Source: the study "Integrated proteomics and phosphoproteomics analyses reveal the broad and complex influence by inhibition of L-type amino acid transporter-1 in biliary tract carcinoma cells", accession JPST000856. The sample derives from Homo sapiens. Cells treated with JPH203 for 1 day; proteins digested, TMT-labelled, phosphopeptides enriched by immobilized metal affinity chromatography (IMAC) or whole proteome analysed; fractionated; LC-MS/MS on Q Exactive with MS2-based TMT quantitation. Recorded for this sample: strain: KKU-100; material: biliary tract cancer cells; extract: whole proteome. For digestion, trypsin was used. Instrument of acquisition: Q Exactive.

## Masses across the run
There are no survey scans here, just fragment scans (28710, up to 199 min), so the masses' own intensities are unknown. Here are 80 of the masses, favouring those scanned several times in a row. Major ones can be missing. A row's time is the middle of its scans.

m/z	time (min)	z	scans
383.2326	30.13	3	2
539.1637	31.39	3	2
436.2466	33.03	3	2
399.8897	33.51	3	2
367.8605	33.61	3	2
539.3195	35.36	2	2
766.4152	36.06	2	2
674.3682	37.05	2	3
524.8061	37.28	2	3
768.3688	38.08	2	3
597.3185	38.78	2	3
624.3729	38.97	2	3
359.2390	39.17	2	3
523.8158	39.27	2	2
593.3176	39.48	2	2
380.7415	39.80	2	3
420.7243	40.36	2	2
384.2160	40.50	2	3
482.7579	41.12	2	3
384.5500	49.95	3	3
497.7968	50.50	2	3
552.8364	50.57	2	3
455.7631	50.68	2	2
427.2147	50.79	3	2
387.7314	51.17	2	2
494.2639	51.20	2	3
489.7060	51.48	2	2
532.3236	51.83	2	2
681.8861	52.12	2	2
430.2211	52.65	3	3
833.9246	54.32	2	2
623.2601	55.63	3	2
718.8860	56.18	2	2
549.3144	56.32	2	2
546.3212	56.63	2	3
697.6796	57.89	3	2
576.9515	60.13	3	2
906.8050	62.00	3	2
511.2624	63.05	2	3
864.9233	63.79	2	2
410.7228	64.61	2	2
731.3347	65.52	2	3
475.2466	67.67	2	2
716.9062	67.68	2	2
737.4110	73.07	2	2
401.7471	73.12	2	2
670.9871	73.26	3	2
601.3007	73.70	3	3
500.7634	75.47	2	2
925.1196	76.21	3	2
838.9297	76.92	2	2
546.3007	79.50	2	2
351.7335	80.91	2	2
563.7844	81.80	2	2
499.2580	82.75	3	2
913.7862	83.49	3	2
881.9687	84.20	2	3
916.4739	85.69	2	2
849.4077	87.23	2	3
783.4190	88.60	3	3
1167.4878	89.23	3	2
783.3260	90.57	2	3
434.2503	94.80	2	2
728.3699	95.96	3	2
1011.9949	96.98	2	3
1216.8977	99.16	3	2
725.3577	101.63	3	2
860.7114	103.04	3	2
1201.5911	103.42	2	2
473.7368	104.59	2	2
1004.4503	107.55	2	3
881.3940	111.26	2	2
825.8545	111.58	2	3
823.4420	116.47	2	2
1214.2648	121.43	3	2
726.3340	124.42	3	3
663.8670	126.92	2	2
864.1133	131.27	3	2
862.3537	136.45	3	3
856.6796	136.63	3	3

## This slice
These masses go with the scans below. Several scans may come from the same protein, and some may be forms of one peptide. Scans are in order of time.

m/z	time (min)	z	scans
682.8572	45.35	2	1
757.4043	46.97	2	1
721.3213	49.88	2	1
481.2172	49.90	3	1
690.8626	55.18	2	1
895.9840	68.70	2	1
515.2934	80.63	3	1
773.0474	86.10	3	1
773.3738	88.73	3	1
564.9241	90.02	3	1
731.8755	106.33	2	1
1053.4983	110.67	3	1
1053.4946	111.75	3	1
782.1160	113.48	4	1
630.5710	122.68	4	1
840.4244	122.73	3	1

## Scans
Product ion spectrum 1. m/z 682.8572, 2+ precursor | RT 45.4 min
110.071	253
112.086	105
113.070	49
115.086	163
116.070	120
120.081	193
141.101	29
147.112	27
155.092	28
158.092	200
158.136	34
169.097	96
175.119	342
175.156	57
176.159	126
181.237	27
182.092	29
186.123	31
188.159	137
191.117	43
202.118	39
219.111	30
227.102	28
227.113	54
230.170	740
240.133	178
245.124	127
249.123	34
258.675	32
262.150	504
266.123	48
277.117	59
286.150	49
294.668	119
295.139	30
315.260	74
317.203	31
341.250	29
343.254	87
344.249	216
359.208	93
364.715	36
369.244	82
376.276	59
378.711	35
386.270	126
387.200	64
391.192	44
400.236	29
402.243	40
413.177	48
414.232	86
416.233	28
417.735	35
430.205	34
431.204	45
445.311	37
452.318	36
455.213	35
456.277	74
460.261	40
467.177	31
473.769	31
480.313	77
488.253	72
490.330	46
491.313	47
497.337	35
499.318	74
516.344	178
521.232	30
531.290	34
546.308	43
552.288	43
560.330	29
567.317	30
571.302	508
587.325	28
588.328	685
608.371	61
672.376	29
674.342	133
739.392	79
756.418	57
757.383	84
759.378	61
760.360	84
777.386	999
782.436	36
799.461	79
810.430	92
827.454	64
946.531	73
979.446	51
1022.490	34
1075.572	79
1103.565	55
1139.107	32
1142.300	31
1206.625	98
Assignment: (tmt)-RSDPAAFESR
Certainty: almost certain, 99%
From: ATP synthase mitochondrial F1 complex assembly factor 1 (ATPAF1, Q5TC12)
Interpreted peaks: 112.086 [R-17 immonium]; 120.081 [F immonium]; 141.101 [int PA-28]; 158.092 [y1-17]; 169.097 [int PA]; 175.119 [y1]; 191.117 [int AF-28]; 219.111 [int AF]; 230.170 [intact tag]; 240.133 [int PAA]; 245.124 [y2-17]; 249.123 [int FE-28]; 262.150 [y2]; 277.117 [int FE]; 378.711 [b5^2+]; 386.270 [b1]; 387.200 [int PAAF]; 391.192 [y3]; 414.232 [b6^2+]; 445.311 [a2]; 456.277 [b2-17]; 521.232 [y4-17]; 552.288 [b8^2+]; 560.330 [a3]; 571.302 [b3-17]; 588.328 [b3]; 674.342 [precursor-17^2+]; 739.392 [b5-17]; 756.418 [b5]; 759.378 [y7-18]; 760.360 [y7-17]; 777.386 [y7]; 799.461 [a6]; 810.430 [b6-17]; 827.454 [b6]; 979.446 [y9]; 1075.572 [a8]; 1103.565 [b8]

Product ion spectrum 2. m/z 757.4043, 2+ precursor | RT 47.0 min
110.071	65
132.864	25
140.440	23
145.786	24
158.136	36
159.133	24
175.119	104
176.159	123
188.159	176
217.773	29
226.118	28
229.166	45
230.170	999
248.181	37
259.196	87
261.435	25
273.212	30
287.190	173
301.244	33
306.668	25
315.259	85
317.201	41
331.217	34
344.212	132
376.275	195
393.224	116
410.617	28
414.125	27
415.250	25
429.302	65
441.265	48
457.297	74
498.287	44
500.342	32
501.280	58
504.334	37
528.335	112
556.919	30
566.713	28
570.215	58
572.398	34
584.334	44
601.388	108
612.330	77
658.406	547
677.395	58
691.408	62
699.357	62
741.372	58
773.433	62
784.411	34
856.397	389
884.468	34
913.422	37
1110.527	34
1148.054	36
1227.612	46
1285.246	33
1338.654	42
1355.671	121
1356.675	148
Assignment: (tmt)-GPGGNEDGPQK(tmt)
Certainty: almost certain, 99%
From: E3 ubiquitin-protein ligase TRIM47 (TRIM47, Q96LD4)
Interpreted peaks: 230.170 [intact tag]; 259.196 [a1]; 287.190 [b1]; 376.275 [y1]; 441.265 [b3]; 498.287 [b4]; 504.334 [y2]; 570.215 [int PGGNED]; 584.334 [a5]; 601.388 [y3]; 612.330 [b5]; 658.406 [y4]; 741.372 [b6]; 773.433 [y5]; 856.397 [b7]; 884.468 [y6-18]; 913.422 [b8]; 1227.612 [y10]

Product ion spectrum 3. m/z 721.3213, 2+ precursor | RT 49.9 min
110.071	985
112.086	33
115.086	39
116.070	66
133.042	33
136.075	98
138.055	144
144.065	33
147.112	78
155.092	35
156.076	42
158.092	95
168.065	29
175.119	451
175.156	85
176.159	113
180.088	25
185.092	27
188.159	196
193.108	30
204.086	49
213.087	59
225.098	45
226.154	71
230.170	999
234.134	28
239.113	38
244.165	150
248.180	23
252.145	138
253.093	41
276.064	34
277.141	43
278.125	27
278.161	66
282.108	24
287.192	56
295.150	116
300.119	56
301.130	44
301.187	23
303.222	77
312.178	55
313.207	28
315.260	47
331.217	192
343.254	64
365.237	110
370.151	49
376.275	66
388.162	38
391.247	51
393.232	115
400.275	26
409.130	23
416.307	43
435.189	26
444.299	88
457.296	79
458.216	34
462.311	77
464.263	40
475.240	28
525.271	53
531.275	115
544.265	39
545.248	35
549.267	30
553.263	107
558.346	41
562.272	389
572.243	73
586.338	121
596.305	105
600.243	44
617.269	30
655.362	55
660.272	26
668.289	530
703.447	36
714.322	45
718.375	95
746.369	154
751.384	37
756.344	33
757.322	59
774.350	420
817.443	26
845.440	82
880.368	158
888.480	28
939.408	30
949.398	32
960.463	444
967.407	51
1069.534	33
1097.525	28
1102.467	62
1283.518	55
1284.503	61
Assignment: (tmt)-YC(cam)DPDSYHR
Certainty: almost certain, 99%
From: Splicing factor U2AF 65 kDa subunit (U2AF2, P26368)
Interpreted peaks: 110.071 [H immonium]; 112.086 [R-17 immonium]; 133.042 [C(cam) immonium]; 136.075 [Y immonium]; 158.092 [y1-17]; 175.119 [y1]; 185.092 [int DP-28]; 213.087 [int DP]; 230.170 [intact tag]; 276.064 [int C(cam)D]; 282.108 [int PDS-18]; 295.150 [y2-17]; 300.119 [int PDS]; 301.130 [int YH]; 312.178 [y2]; 365.237 [a1]; 370.151 [int SYH-18]; 388.162 [int SYH]; 393.232 [b1]; 458.216 [y3-17]; 475.240 [y3]; 525.271 [a2]; 544.265 [y4-18]; 545.248 [y4-17]; 553.263 [b2]; 562.272 [y4]; 600.243 [int PDSYH]; 660.272 [y5-17]; 668.289 [b3]; 756.344 [y6-18]; 757.322 [y6-17]; 774.350 [y6]; 880.368 [b5]; 939.408 [a6]; 949.398 [b6-18]; 967.407 [b6]

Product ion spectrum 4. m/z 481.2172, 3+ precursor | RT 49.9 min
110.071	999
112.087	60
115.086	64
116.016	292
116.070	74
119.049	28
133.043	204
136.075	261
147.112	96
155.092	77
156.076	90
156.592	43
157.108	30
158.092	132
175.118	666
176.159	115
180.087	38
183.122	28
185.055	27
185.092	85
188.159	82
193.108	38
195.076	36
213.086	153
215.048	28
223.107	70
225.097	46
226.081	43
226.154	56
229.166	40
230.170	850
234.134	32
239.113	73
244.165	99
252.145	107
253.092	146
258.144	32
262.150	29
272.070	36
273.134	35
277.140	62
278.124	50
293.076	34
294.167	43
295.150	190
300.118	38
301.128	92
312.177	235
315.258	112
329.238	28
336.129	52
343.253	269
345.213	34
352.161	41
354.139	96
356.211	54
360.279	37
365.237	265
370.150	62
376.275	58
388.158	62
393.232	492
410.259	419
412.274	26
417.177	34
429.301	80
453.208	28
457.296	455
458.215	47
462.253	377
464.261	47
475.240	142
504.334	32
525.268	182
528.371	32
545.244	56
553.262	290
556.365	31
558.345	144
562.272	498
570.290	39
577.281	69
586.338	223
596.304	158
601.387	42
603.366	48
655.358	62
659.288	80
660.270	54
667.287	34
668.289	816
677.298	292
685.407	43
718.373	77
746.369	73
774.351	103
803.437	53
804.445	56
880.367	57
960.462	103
Same neutral mass as scan 3, at another charge and at about the same time. The peaks in common include that scan's b2, b3, b5, y1, y2, y3, y4 and y6.
Assignment: (tmt)-YC(cam)DPDSYHR
Certainty: almost certain, 99%
From: Splicing factor U2AF 65 kDa subunit (U2AF2, P26368)
Interpreted peaks: 110.071 [H immonium]; 112.087 [R-17 immonium]; 133.043 [C(cam) immonium]; 136.075 [Y immonium]; 156.592 [y2^2+]; 157.108 [y1-18]; 158.092 [y1-17]; 175.118 [y1]; 185.092 [int DP-28]; 213.086 [int DP]; 230.170 [intact tag]; 273.134 [int YH-28]; 294.167 [y2-18]; 295.150 [y2-17]; 300.118 [int PDS]; 301.128 [int YH]; 312.177 [y2]; 365.237 [a1]; 370.150 [int SYH-18]; 388.158 [int SYH]; 393.232 [b1]; 458.215 [y3-17]; 475.240 [y3]; 525.268 [a2]; 545.244 [y4-17]; 553.262 [b2]; 562.272 [y4]; 659.288 [y5-18]; 660.270 [y5-17]; 668.289 [b3]; 677.298 [y5]; 774.351 [y6]; 880.367 [b5]

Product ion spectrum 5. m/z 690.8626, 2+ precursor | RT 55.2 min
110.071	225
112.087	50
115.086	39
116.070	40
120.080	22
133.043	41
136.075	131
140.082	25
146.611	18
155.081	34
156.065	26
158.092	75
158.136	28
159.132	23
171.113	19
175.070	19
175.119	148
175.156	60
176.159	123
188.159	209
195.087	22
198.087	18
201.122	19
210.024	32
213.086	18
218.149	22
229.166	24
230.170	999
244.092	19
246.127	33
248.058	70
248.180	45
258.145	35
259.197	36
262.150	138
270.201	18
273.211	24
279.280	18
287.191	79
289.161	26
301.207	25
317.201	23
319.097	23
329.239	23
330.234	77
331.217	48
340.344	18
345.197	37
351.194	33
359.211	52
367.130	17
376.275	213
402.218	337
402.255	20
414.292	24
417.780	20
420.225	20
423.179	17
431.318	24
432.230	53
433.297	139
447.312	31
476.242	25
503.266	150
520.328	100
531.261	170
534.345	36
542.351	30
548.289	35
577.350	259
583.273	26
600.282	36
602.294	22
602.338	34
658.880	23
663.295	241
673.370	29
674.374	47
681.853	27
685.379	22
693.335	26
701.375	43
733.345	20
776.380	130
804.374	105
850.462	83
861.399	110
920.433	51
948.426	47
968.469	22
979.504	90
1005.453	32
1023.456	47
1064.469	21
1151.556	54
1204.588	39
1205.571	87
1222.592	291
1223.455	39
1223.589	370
Assignment: (tmt)-GDEC(cam)LGSGK(tmt)
Certainty: almost certain, 99%
From: Mitochondrial tRNA-specific 2-thiouridylase 1 (TRMU, O75648)
Interpreted peaks: 133.043 [C(cam) immonium]; 230.170 [intact tag]; 258.145 [int LGS]; 259.197 [a1]; 287.191 [b1]; 376.275 [y1]; 402.218 [b2]; 433.297 [y2]; 503.266 [a3]; 520.328 [y3]; 531.261 [b3]; 577.350 [y4]; 681.853 [precursor-18^2+]; 776.380 [a5]; 804.374 [b5]; 850.462 [y6]; 861.399 [b6]; 920.433 [a7]; 948.426 [b7]; 979.504 [y7]; 1005.453 [b8]

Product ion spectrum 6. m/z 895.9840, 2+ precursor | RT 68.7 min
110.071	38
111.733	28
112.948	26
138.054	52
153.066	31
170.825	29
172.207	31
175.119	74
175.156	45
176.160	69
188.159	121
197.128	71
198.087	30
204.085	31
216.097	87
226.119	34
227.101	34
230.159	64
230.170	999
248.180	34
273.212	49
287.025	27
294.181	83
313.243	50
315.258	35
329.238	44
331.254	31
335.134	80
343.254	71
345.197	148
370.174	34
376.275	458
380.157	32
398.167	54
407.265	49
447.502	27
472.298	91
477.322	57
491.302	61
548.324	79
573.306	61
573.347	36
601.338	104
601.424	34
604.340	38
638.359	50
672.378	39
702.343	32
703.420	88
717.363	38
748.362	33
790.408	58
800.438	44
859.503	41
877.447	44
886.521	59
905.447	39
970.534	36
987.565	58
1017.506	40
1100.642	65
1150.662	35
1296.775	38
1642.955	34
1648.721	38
Assignment: (tmt)-LEEAQSEAPETK(tmt) at M+1
Certainty: highly likely, 95%
From: Homeobox protein SIX5 (SIX5, Q8N196)
Interpreted peaks: 230.170 [intact tag]; 315.258 [a1]; 343.254 [b1]; 376.275 [y1]; 472.298 [b2]; 477.322 [y2]; 573.347 [a3]; 601.338 [b3]; 672.378 [b4]; 703.420 [y4]; 800.438 [b5]
Probably co-isolated: (tmt)-DVEGSTSPQIGDK(tmt) (2+), giving 491.302 [y2]; 548.324 [y3]; 573.306 [b3]; 717.363 [b5]; 886.521 [y6]; 905.447 [b7]

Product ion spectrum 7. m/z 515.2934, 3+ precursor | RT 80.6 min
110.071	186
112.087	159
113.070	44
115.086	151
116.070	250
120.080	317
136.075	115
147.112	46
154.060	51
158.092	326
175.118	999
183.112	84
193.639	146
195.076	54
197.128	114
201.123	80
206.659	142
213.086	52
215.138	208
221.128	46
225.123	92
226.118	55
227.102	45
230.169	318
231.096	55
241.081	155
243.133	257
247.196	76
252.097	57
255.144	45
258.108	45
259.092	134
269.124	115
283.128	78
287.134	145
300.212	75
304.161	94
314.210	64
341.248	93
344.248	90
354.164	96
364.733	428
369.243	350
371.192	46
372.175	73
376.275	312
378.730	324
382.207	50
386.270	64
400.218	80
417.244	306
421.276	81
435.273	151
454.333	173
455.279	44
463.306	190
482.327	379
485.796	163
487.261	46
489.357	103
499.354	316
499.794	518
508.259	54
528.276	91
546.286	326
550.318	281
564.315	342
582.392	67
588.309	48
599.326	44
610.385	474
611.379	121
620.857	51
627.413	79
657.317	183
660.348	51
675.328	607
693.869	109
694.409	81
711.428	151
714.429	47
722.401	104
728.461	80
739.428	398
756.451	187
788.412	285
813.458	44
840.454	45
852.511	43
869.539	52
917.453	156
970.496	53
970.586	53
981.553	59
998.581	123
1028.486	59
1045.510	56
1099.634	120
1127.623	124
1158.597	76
Assignment: (tmt)-RLQEIEELER
Certainty: almost certain, 99%
From: SRSF protein kinase 2 (SRPK2, P78362)
Interpreted peaks: 112.087 [R-17 immonium]; 158.092 [y1-17]; 175.118 [y1]; 193.639 [b1^2+]; 215.138 [int EI-28]; 225.123 [int EI-18]; 230.169 [intact tag]; 231.096 [int EE-28]; 241.081 [int EE-18]; 243.133 [int EI]; 258.108 [int QE]; 259.092 [int EE]; 287.134 [y2-17]; 304.161 [y2]; 314.210 [b3^2+]; 354.164 [int EIE-18]; 371.192 [int LQE]; 372.175 [int EIE]; 378.730 [b4^2+]; 386.270 [b1]; 400.218 [y3-17]; 417.244 [y3]; 435.273 [b5^2+]; 482.327 [b2-17]; 499.354 [b2]; 499.794 [b6^2+]; 528.276 [y4-18]; 546.286 [y4]; 564.315 [b7^2+]; 610.385 [b3-17]; 620.857 [b8^2+]; 627.413 [b3]; 657.317 [y5-18]; 675.328 [y5]; 728.461 [a4]; 739.428 [b4-17]; 756.451 [b4]; 788.412 [y6]; 852.511 [b5-17]; 869.539 [b5]; 917.453 [y7]; 970.586 [a6]; 981.553 [b6-17]; 998.581 [b6]; 1028.486 [y8-17]; 1045.510 [y8]; 1099.634 [a7]; 1127.623 [b7]; 1158.597 [y9]

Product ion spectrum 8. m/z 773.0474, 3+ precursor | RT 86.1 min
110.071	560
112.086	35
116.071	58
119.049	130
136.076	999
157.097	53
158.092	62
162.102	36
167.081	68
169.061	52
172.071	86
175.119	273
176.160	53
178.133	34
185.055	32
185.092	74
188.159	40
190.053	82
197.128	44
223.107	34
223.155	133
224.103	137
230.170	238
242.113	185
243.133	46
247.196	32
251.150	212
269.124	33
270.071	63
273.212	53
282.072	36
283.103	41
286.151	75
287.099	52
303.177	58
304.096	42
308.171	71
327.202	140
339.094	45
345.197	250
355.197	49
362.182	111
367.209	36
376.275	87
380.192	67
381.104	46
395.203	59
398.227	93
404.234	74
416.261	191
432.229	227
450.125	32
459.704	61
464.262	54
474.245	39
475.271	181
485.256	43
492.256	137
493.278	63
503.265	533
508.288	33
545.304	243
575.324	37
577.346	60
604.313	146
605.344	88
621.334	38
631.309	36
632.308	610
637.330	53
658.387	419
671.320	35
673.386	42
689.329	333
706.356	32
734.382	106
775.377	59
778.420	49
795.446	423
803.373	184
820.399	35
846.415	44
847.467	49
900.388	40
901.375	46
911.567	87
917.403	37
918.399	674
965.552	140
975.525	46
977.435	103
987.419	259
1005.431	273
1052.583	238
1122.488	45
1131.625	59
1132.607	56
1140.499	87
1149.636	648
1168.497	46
Assignment: (tmt)-DSAEGNDSYPSGIHLELQR
Certainty: almost certain, 99%
From: Sulfate transporter (SLC26A2, P50443)
Interpreted peaks: 110.071 [H immonium]; 112.086 [R-17 immonium]; 136.076 [Y immonium]; 157.097 [int PS-28]; 158.092 [y1-17]; 167.081 [int PS-18]; 172.071 [int GN]; 175.119 [y1]; 185.092 [int PS]; 223.155 [int IH-28]; 224.103 [int PSG-18]; 230.170 [intact tag]; 242.113 [int PSG]; 243.133 [int LE]; 251.150 [int IH]; 286.151 [y2-17]; 287.099 [int GND]; 303.177 [y2]; 308.171 [int GIH]; 345.197 [b1]; 355.197 [int PSGI]; 362.182 [int HLE-18]; 380.192 [int HLE]; 395.203 [int SGIH]; 398.227 [y6^2+]; 404.234 [a2]; 416.261 [y3]; 432.229 [b2]; 475.271 [a3]; 485.256 [b3-18]; 492.256 [int PSGIH]; 493.278 [int IHLE]; 503.265 [b3]; 545.304 [y4]; 575.324 [y10^2+]; 604.313 [a4]; 605.344 [int PSGIHL]; 632.308 [b4]; 658.387 [y5]; 671.320 [b5-18]; 689.329 [b5]; 775.377 [a6]; 778.420 [y6-17]; 795.446 [y6]; 803.373 [b6]; 900.388 [b7-18]; 901.375 [b7-17]; 918.399 [b7]; 965.552 [y8]; 977.435 [a8]; 987.419 [b8-18]; 1005.431 [b8]; 1052.583 [y9]; 1131.625 [y10-18]; 1132.607 [y10-17]; 1140.499 [a9]; 1149.636 [y10]; 1168.497 [b9]

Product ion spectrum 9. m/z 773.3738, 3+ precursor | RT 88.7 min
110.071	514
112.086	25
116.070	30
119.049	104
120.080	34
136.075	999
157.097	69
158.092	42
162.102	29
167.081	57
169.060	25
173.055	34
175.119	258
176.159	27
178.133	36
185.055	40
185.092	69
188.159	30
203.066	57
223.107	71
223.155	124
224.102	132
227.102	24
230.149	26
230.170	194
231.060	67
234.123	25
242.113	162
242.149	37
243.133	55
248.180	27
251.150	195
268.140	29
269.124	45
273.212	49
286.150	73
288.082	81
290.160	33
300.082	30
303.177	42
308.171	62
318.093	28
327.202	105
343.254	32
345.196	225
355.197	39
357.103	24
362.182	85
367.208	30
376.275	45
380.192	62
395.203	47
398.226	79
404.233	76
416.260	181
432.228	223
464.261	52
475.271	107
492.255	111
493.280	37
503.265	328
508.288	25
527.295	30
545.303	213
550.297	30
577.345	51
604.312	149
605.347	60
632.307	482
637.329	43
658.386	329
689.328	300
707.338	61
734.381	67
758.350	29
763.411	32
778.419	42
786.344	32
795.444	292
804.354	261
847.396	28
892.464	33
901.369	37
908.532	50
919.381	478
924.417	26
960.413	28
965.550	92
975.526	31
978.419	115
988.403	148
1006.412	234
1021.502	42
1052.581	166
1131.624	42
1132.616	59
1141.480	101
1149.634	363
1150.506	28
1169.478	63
Relative to scan 8, this peptide measures about 0.98 Da heavier. The peaks in common include scan 8's y3, y4, y5, y6, y6^2+, y8, y9 and y10. Shifted by that mass: scan 8's b6 to 804.354, b7 to 919.381, b8 to 1006.412, b9 to 1169.478.
Assignment: (tmt)-DSAEGN(deam)DSYPSGIHLELQR
Certainty: almost certain, 99%
From: Sulfate transporter (SLC26A2, P50443)
Interpreted peaks: 110.071 [H immonium]; 112.086 [R-17 immonium]; 136.075 [Y immonium]; 157.097 [int PS-28]; 158.092 [y1-17]; 167.081 [int PS-18]; 173.055 [int GN(deam)]; 175.119 [y1]; 185.055 [int DS-18]; 185.092 [int PS]; 203.066 [int DS]; 223.155 [int IH-28]; 224.102 [int PSG-18]; 230.170 [intact tag]; 231.060 [int N(deam)D]; 242.113 [int PSG]; 242.149 [int LQ]; 243.133 [int LE]; 251.150 [int IH]; 286.150 [y2-17]; 288.082 [int GN(deam)D]; 300.082 [int N(deam)DS-18]; 303.177 [y2]; 308.171 [int GIH]; 318.093 [int N(deam)DS]; 345.196 [b1]; 355.197 [int PSGI]; 362.182 [int HLE-18]; 380.192 [int HLE]; 395.203 [int SGIH]; 398.226 [y6^2+]; 404.233 [a2]; 416.260 [y3]; 432.228 [b2]; 475.271 [a3]; 492.255 [int PSGIH]; 503.265 [b3]; 527.295 [y4-18]; 545.303 [y4]; 604.312 [a4]; 632.307 [b4]; 658.386 [y5]; 689.328 [b5]; 778.419 [y6-17]; 786.344 [b6-18]; 795.444 [y6]; 804.354 [b6]; 901.369 [b7-18]; 908.532 [y7]; 919.381 [b7]; 965.550 [y8]; 978.419 [a8]; 988.403 [b8-18]; 1006.412 [b8]; 1052.581 [y9]; 1131.624 [y10-18]; 1132.616 [y10-17]; 1141.480 [a9]; 1149.634 [y10]; 1169.478 [b9]

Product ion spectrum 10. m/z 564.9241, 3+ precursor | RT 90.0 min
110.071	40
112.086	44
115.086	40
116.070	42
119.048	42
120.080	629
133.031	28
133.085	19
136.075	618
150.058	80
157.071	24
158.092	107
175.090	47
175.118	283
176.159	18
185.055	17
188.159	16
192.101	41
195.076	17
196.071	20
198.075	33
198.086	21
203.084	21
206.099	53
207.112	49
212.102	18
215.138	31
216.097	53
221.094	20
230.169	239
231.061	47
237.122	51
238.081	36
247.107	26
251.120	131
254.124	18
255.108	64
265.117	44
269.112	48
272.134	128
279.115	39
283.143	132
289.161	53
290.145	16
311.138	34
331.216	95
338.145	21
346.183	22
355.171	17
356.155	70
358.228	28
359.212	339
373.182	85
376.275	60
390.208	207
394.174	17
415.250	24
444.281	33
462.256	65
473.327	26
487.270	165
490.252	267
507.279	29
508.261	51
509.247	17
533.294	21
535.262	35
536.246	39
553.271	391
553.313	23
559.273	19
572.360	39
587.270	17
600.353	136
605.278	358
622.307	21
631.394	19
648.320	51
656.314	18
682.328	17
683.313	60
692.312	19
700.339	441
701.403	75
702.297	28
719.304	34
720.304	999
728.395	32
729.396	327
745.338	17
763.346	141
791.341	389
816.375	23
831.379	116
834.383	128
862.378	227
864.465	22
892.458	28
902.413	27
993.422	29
Assignment: (tmt)-EMN(deam)DAAMFYTNR
Certainty: almost certain, 99%
From: Adenylyl cyclase-associated protein 1 (CAP1, Q01518)
Interpreted peaks: 112.086 [R-17 immonium]; 120.080 [F immonium]; 136.075 [Y immonium]; 158.092 [y1-17]; 175.090 [int AM-28]; 175.118 [y1]; 198.086 [int TN-18]; 203.084 [int AM]; 216.097 [int TN]; 230.169 [intact tag]; 231.061 [int N(deam)D]; 237.122 [int YT-28]; 247.107 [int YT-18]; 251.120 [int MF-28]; 265.117 [int YT]; 272.134 [y2-17]; 279.115 [int MF]; 283.143 [int FY-28]; 289.161 [y2]; 311.138 [int FY]; 331.216 [a1]; 359.212 [b1]; 373.182 [y3-17]; 390.208 [y3]; 462.256 [a2]; 490.252 [b2]; 535.262 [y4-18]; 536.246 [y4-17]; 553.271 [y4]; 587.270 [b3-18]; 605.278 [b3]; 682.328 [y5-18]; 683.313 [y5-17]; 692.312 [a4]; 700.339 [y5]; 702.297 [b4-18]; 720.304 [b4]; 763.346 [a5]; 791.341 [b5]; 831.379 [y6]; 834.383 [a6]; 862.378 [b6]; 902.413 [y7]; 993.422 [b7]

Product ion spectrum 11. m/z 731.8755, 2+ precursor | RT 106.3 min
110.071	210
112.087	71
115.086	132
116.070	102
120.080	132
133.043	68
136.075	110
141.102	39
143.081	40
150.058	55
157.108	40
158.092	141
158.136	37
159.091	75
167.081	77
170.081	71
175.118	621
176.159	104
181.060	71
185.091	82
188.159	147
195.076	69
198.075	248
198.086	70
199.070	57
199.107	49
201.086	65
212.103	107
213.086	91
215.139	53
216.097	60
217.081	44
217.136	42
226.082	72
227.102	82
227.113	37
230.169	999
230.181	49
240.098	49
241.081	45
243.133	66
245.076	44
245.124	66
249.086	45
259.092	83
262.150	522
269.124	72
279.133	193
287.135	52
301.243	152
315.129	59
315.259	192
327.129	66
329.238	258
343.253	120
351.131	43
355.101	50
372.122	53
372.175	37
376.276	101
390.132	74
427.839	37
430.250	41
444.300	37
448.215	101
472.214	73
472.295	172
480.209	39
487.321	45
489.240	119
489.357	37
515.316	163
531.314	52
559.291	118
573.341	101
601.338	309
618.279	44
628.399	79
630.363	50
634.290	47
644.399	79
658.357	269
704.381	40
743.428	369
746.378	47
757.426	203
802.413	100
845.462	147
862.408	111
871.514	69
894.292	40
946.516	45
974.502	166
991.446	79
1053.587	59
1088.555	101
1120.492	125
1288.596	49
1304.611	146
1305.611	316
Assignment: (tmt)-IEEMLENAER
Certainty: almost certain, 99%
From: Double-strand break repair protein MRE11 (MRE11, P49959)
Interpreted peaks: 112.087 [R-17 immonium]; 157.108 [y1-18]; 158.092 [y1-17]; 175.118 [y1]; 230.169 [intact tag]; 287.135 [y2-17]; 315.129 [int ENA]; 315.259 [a1]; 343.253 [b1]; 372.122 [int EEM-18]; 390.132 [int EEM]; 444.300 [a2]; 472.214 [y4-17]; 472.295 [b2]; 489.240 [y4]; 573.341 [a3]; 601.338 [b3]; 618.279 [y5]; 845.462 [b5]; 862.408 [y7]; 946.516 [a6]; 974.502 [b6]; 991.446 [y8]; 1088.555 [b7]; 1120.492 [y9]

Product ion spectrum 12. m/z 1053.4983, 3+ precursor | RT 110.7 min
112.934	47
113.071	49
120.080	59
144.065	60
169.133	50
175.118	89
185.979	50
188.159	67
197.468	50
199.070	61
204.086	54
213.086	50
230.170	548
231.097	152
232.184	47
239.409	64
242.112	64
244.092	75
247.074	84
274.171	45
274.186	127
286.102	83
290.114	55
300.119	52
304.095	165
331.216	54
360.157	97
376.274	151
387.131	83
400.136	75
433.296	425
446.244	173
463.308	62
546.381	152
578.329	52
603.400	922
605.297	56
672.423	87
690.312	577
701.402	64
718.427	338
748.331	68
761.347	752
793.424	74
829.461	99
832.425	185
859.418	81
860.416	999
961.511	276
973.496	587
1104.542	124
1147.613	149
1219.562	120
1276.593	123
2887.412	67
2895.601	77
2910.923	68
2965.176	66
Assignment: (tmt)-TDEDAVLMDGMTESDTASVNEN(deam)GLGK(tmt)
Certainty: almost certain, 99%
From: a variant or close relative of RNA-binding protein FXR1 (FXR1, P51114)
Interpreted peaks: 213.086 [int TE-18]; 230.170 [intact tag]; 231.097 [int TE]; 244.092 [int NE]; 247.074 [int MD]; 290.114 [int GMT]; 304.095 [int MDG]; 331.216 [b1]; 360.157 [int LMD]; 376.274 [y1]; 433.296 [y2]; 446.244 [b2]; 546.381 [y3]; 603.400 [y4]; 690.312 [b4]; 701.402 [y5-17]; 718.427 [y5]; 761.347 [b5]; 829.461 [y6-18]; 832.425 [a6]; 860.416 [b6]; 961.511 [y7]; 973.496 [b7]; 1104.542 [b8]; 1147.613 [y9]; 1219.562 [b9]; 1276.593 [b10]

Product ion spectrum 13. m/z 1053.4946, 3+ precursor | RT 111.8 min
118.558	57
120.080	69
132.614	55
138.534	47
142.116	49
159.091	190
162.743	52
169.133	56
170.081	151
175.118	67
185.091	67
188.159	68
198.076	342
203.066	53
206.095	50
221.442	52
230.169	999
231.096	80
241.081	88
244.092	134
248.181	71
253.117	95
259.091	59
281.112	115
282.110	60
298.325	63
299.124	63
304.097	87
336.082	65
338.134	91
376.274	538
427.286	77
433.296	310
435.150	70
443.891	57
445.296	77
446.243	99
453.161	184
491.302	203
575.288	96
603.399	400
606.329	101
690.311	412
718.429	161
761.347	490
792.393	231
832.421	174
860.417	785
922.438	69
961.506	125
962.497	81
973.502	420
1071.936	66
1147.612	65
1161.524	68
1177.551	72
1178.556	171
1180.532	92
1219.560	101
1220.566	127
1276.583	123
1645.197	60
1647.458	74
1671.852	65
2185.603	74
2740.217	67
Same precursor as scan 12. Recurring here: that scan's b9, b10, y1, y2, y4, y5, y7 and y9.
Assignment: (tmt)-TDEDAVLMDGMTESDTASVNEN(deam)GLGK(tmt)
Certainty: almost certain, 99%
From: a variant or close relative of RNA-binding protein FXR1 (FXR1, P51114)
Interpreted peaks: 203.066 [int SD]; 230.169 [intact tag]; 231.096 [int TE]; 244.092 [int NE]; 304.097 [int MDG]; 376.274 [y1]; 433.296 [y2]; 446.243 [b2]; 575.288 [b3]; 603.399 [y4]; 690.311 [b4]; 718.429 [y5]; 761.347 [b5]; 832.421 [a6]; 860.417 [b6]; 961.506 [y7]; 973.502 [b7]; 1147.612 [y9]; 1219.560 [b9]; 1220.566 [b9 iso1]; 1276.583 [b10]

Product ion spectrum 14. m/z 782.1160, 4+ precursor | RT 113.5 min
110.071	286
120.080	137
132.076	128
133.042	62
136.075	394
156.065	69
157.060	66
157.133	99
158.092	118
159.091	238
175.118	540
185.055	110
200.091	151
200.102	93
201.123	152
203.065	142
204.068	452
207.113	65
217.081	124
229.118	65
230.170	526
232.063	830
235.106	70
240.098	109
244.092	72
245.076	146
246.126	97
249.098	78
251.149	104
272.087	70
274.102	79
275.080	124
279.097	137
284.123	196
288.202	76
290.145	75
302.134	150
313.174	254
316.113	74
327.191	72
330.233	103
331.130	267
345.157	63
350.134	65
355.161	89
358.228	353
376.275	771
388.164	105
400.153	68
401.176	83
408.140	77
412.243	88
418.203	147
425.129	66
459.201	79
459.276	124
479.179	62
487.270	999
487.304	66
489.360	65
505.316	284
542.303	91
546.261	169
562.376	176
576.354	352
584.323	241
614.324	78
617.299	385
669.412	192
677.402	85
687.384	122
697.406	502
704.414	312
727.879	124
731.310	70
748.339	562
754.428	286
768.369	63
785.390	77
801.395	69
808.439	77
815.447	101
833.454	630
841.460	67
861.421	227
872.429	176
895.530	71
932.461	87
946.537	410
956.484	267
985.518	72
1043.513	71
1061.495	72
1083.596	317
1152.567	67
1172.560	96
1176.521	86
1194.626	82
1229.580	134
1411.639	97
Assignment: (tmt)-QEPLGSDSEGVNC(cam)LAYDEAIMAQQDR
Certainty: almost certain, 99%
From: Ubiquitin thioesterase OTUB1 (OTUB1, Q96FW1)
Interpreted peaks: 133.042 [C(cam) immonium]; 136.075 [Y immonium]; 158.092 [y1-17]; 175.118 [y1]; 230.170 [intact tag]; 274.102 [int SEG]; 290.145 [y2]; 316.113 [int DEA]; 330.233 [a1]; 345.157 [int C(cam)LA]; 350.134 [int AYD]; 358.228 [b1]; 388.164 [int NC(cam)L]; 401.176 [y3-17]; 408.140 [int YDE]; 418.203 [y3]; 459.201 [int NC(cam)LA]; 459.276 [a2]; 479.179 [int AYDE]; 487.270 [b2]; 546.261 [y4]; 584.323 [b3]; 617.299 [y5]; 669.412 [a4]; 697.406 [b4]; 731.310 [y6-17]; 748.339 [y6]; 754.428 [b5]; 841.460 [b6]; 861.421 [y7]; 932.461 [y8]; 956.484 [b7]; 1043.513 [b8]; 1061.495 [y9]; 1172.560 [b9]; 1176.521 [y10]; 1229.580 [b10]

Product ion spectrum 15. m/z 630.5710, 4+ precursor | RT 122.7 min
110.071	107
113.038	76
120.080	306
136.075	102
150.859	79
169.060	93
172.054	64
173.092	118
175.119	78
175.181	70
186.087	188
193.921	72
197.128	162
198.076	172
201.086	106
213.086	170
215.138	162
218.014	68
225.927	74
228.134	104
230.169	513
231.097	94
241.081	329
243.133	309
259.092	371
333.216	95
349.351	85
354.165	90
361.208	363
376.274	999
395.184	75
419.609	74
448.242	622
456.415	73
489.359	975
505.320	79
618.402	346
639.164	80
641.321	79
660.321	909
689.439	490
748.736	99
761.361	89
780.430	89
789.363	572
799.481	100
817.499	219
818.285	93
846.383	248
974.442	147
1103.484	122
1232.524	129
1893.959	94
Assignment: (tmt)-MSPDEGQEELEEVQAELK(tmt)
Certainty: almost certain, 99%
From: Putative divalent cation/proton antiporter TMEM165 (TMEM165, Q9HC07)
Interpreted peaks: 173.092 [int AE-28]; 186.087 [int GQ]; 201.086 [int AE]; 213.086 [int PD]; 215.138 [int EL-28]; 228.134 [int VQ]; 230.169 [intact tag]; 231.097 [int EE-28]; 241.081 [int EE-18]; 243.133 [int EL]; 259.092 [int EE]; 333.216 [a1]; 361.208 [b1]; 376.274 [y1]; 448.242 [b2]; 489.359 [y2]; 618.402 [y3]; 660.321 [b4]; 689.439 [y4]; 789.363 [b5]; 799.481 [y5-18]; 817.499 [y5]; 846.383 [b6]; 974.442 [b7]; 1103.484 [b8]; 1232.524 [b9]

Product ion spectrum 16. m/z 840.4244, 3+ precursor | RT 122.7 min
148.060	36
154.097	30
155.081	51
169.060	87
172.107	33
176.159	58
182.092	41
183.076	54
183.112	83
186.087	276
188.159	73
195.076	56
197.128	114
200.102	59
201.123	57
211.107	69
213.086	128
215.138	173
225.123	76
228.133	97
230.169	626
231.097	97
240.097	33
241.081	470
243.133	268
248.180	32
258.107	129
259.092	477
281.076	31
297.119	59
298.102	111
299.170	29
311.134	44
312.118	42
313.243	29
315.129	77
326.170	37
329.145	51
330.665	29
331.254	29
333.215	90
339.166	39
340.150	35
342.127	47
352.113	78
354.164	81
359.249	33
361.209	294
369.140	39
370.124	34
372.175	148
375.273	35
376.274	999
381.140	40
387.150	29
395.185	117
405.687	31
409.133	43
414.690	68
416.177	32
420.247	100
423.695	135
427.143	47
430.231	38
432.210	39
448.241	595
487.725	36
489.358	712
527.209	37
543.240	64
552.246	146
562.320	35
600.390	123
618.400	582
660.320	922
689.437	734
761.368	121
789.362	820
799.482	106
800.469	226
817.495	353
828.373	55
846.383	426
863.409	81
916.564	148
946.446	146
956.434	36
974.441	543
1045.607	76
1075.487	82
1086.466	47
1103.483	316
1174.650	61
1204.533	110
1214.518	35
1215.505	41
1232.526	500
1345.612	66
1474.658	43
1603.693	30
Same neutral mass as scan 15, in a different charge state and at about the same time. Recurring here: scan 15's b7, b8, b9, y1, y2, y3, y4 and y5.
Assignment: (tmt)-MSPDEGQEELEEVQAELK(tmt)
Certainty: almost certain, 99%
From: Putative divalent cation/proton antiporter TMEM165 (TMEM165, Q9HC07)
Interpreted peaks: 172.107 [int QA-28]; 186.087 [int GQ]; 200.102 [int QA]; 213.086 [int PD]; 215.138 [int EL-28]; 225.123 [int EL-18]; 228.133 [int VQ]; 230.169 [intact tag]; 231.097 [int EE-28]; 240.097 [int QE-18]; 241.081 [int EE-18]; 243.133 [int EL]; 258.107 [int QE]; 259.092 [int EE]; 297.119 [int EGQ-18]; 299.170 [int VQA]; 311.134 [int QAE-18]; 315.129 [int EGQ]; 329.145 [int QAE]; 333.215 [a1]; 342.127 [int PDE]; 354.164 [int EEL-18]; 359.249 [y1-17]; 361.209 [b1]; 369.140 [int QEE-18]; 372.175 [int EEL]; 376.274 [y1]; 387.150 [int QEE]; 420.247 [a2]; 430.231 [b2-18]; 448.241 [b2]; 489.358 [y2]; 527.209 [int PDEGQ]; 600.390 [y3-18]; 618.400 [y3]; 660.320 [b4]; 689.437 [y4]; 761.368 [a5]; 789.362 [b5]; 799.482 [y5-18]; 800.469 [y5-17]; 817.495 [y5]; 828.373 [b6-18]; 846.383 [b6]; 916.564 [y6]; 946.446 [a7]; 956.434 [b7-18]; 974.441 [b7]; 1045.607 [y7]; 1075.487 [a8]; 1086.466 [b8-17]; 1103.483 [b8]; 1174.650 [y8]; 1204.533 [a9]; 1214.518 [b9-18]; 1215.505 [b9-17]; 1232.526 [b9]; 1345.612 [b10]; 1474.658 [b11]; 1603.693 [b12]

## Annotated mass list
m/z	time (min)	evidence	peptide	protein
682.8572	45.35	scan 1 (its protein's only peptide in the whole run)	(tmt)-RSDPAAFESR	ATPAF1 (rests on one peptide)
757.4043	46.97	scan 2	(tmt)-GPGGNEDGPQK(tmt)	TRIM47
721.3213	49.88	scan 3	(tmt)-YC(cam)DPDSYHR	U2AF2
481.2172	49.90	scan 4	(tmt)-YC(cam)DPDSYHR	U2AF2
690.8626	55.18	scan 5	(tmt)-GDEC(cam)LGSGK(tmt)	TRMU
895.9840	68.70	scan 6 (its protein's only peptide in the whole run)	(tmt)-LEEAQSEAPETK(tmt) at M+1	SIX5 (rests on one peptide)
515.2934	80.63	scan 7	(tmt)-RLQEIEELER	SRPK2
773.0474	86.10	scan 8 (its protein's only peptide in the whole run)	(tmt)-DSAEGNDSYPSGIHLELQR	SLC26A2 (rests on one peptide)
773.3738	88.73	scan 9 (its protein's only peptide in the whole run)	(tmt)-DSAEGN(deam)DSYPSGIHLELQR	SLC26A2 (rests on one peptide)
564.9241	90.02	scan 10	(tmt)-EMN(deam)DAAMFYTNR	CAP1
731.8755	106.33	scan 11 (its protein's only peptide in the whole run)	(tmt)-IEEMLENAER	MRE11 (rests on one peptide)
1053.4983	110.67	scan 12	(tmt)-TDEDAVLMDGMTESDTASVNEN(deam)GLGK(tmt)	a variant or close relative of FXR1
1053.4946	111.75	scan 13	(tmt)-TDEDAVLMDGMTESDTASVNEN(deam)GLGK(tmt)	a variant or close relative of FXR1
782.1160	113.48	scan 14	(tmt)-QEPLGSDSEGVNC(cam)LAYDEAIMAQQDR	OTUB1
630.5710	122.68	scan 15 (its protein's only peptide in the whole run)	(tmt)-MSPDEGQEELEEVQAELK(tmt)	TMEM165 (rests on one peptide)
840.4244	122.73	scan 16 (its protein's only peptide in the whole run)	(tmt)-MSPDEGQEELEEVQAELK(tmt)	TMEM165 (rests on one peptide)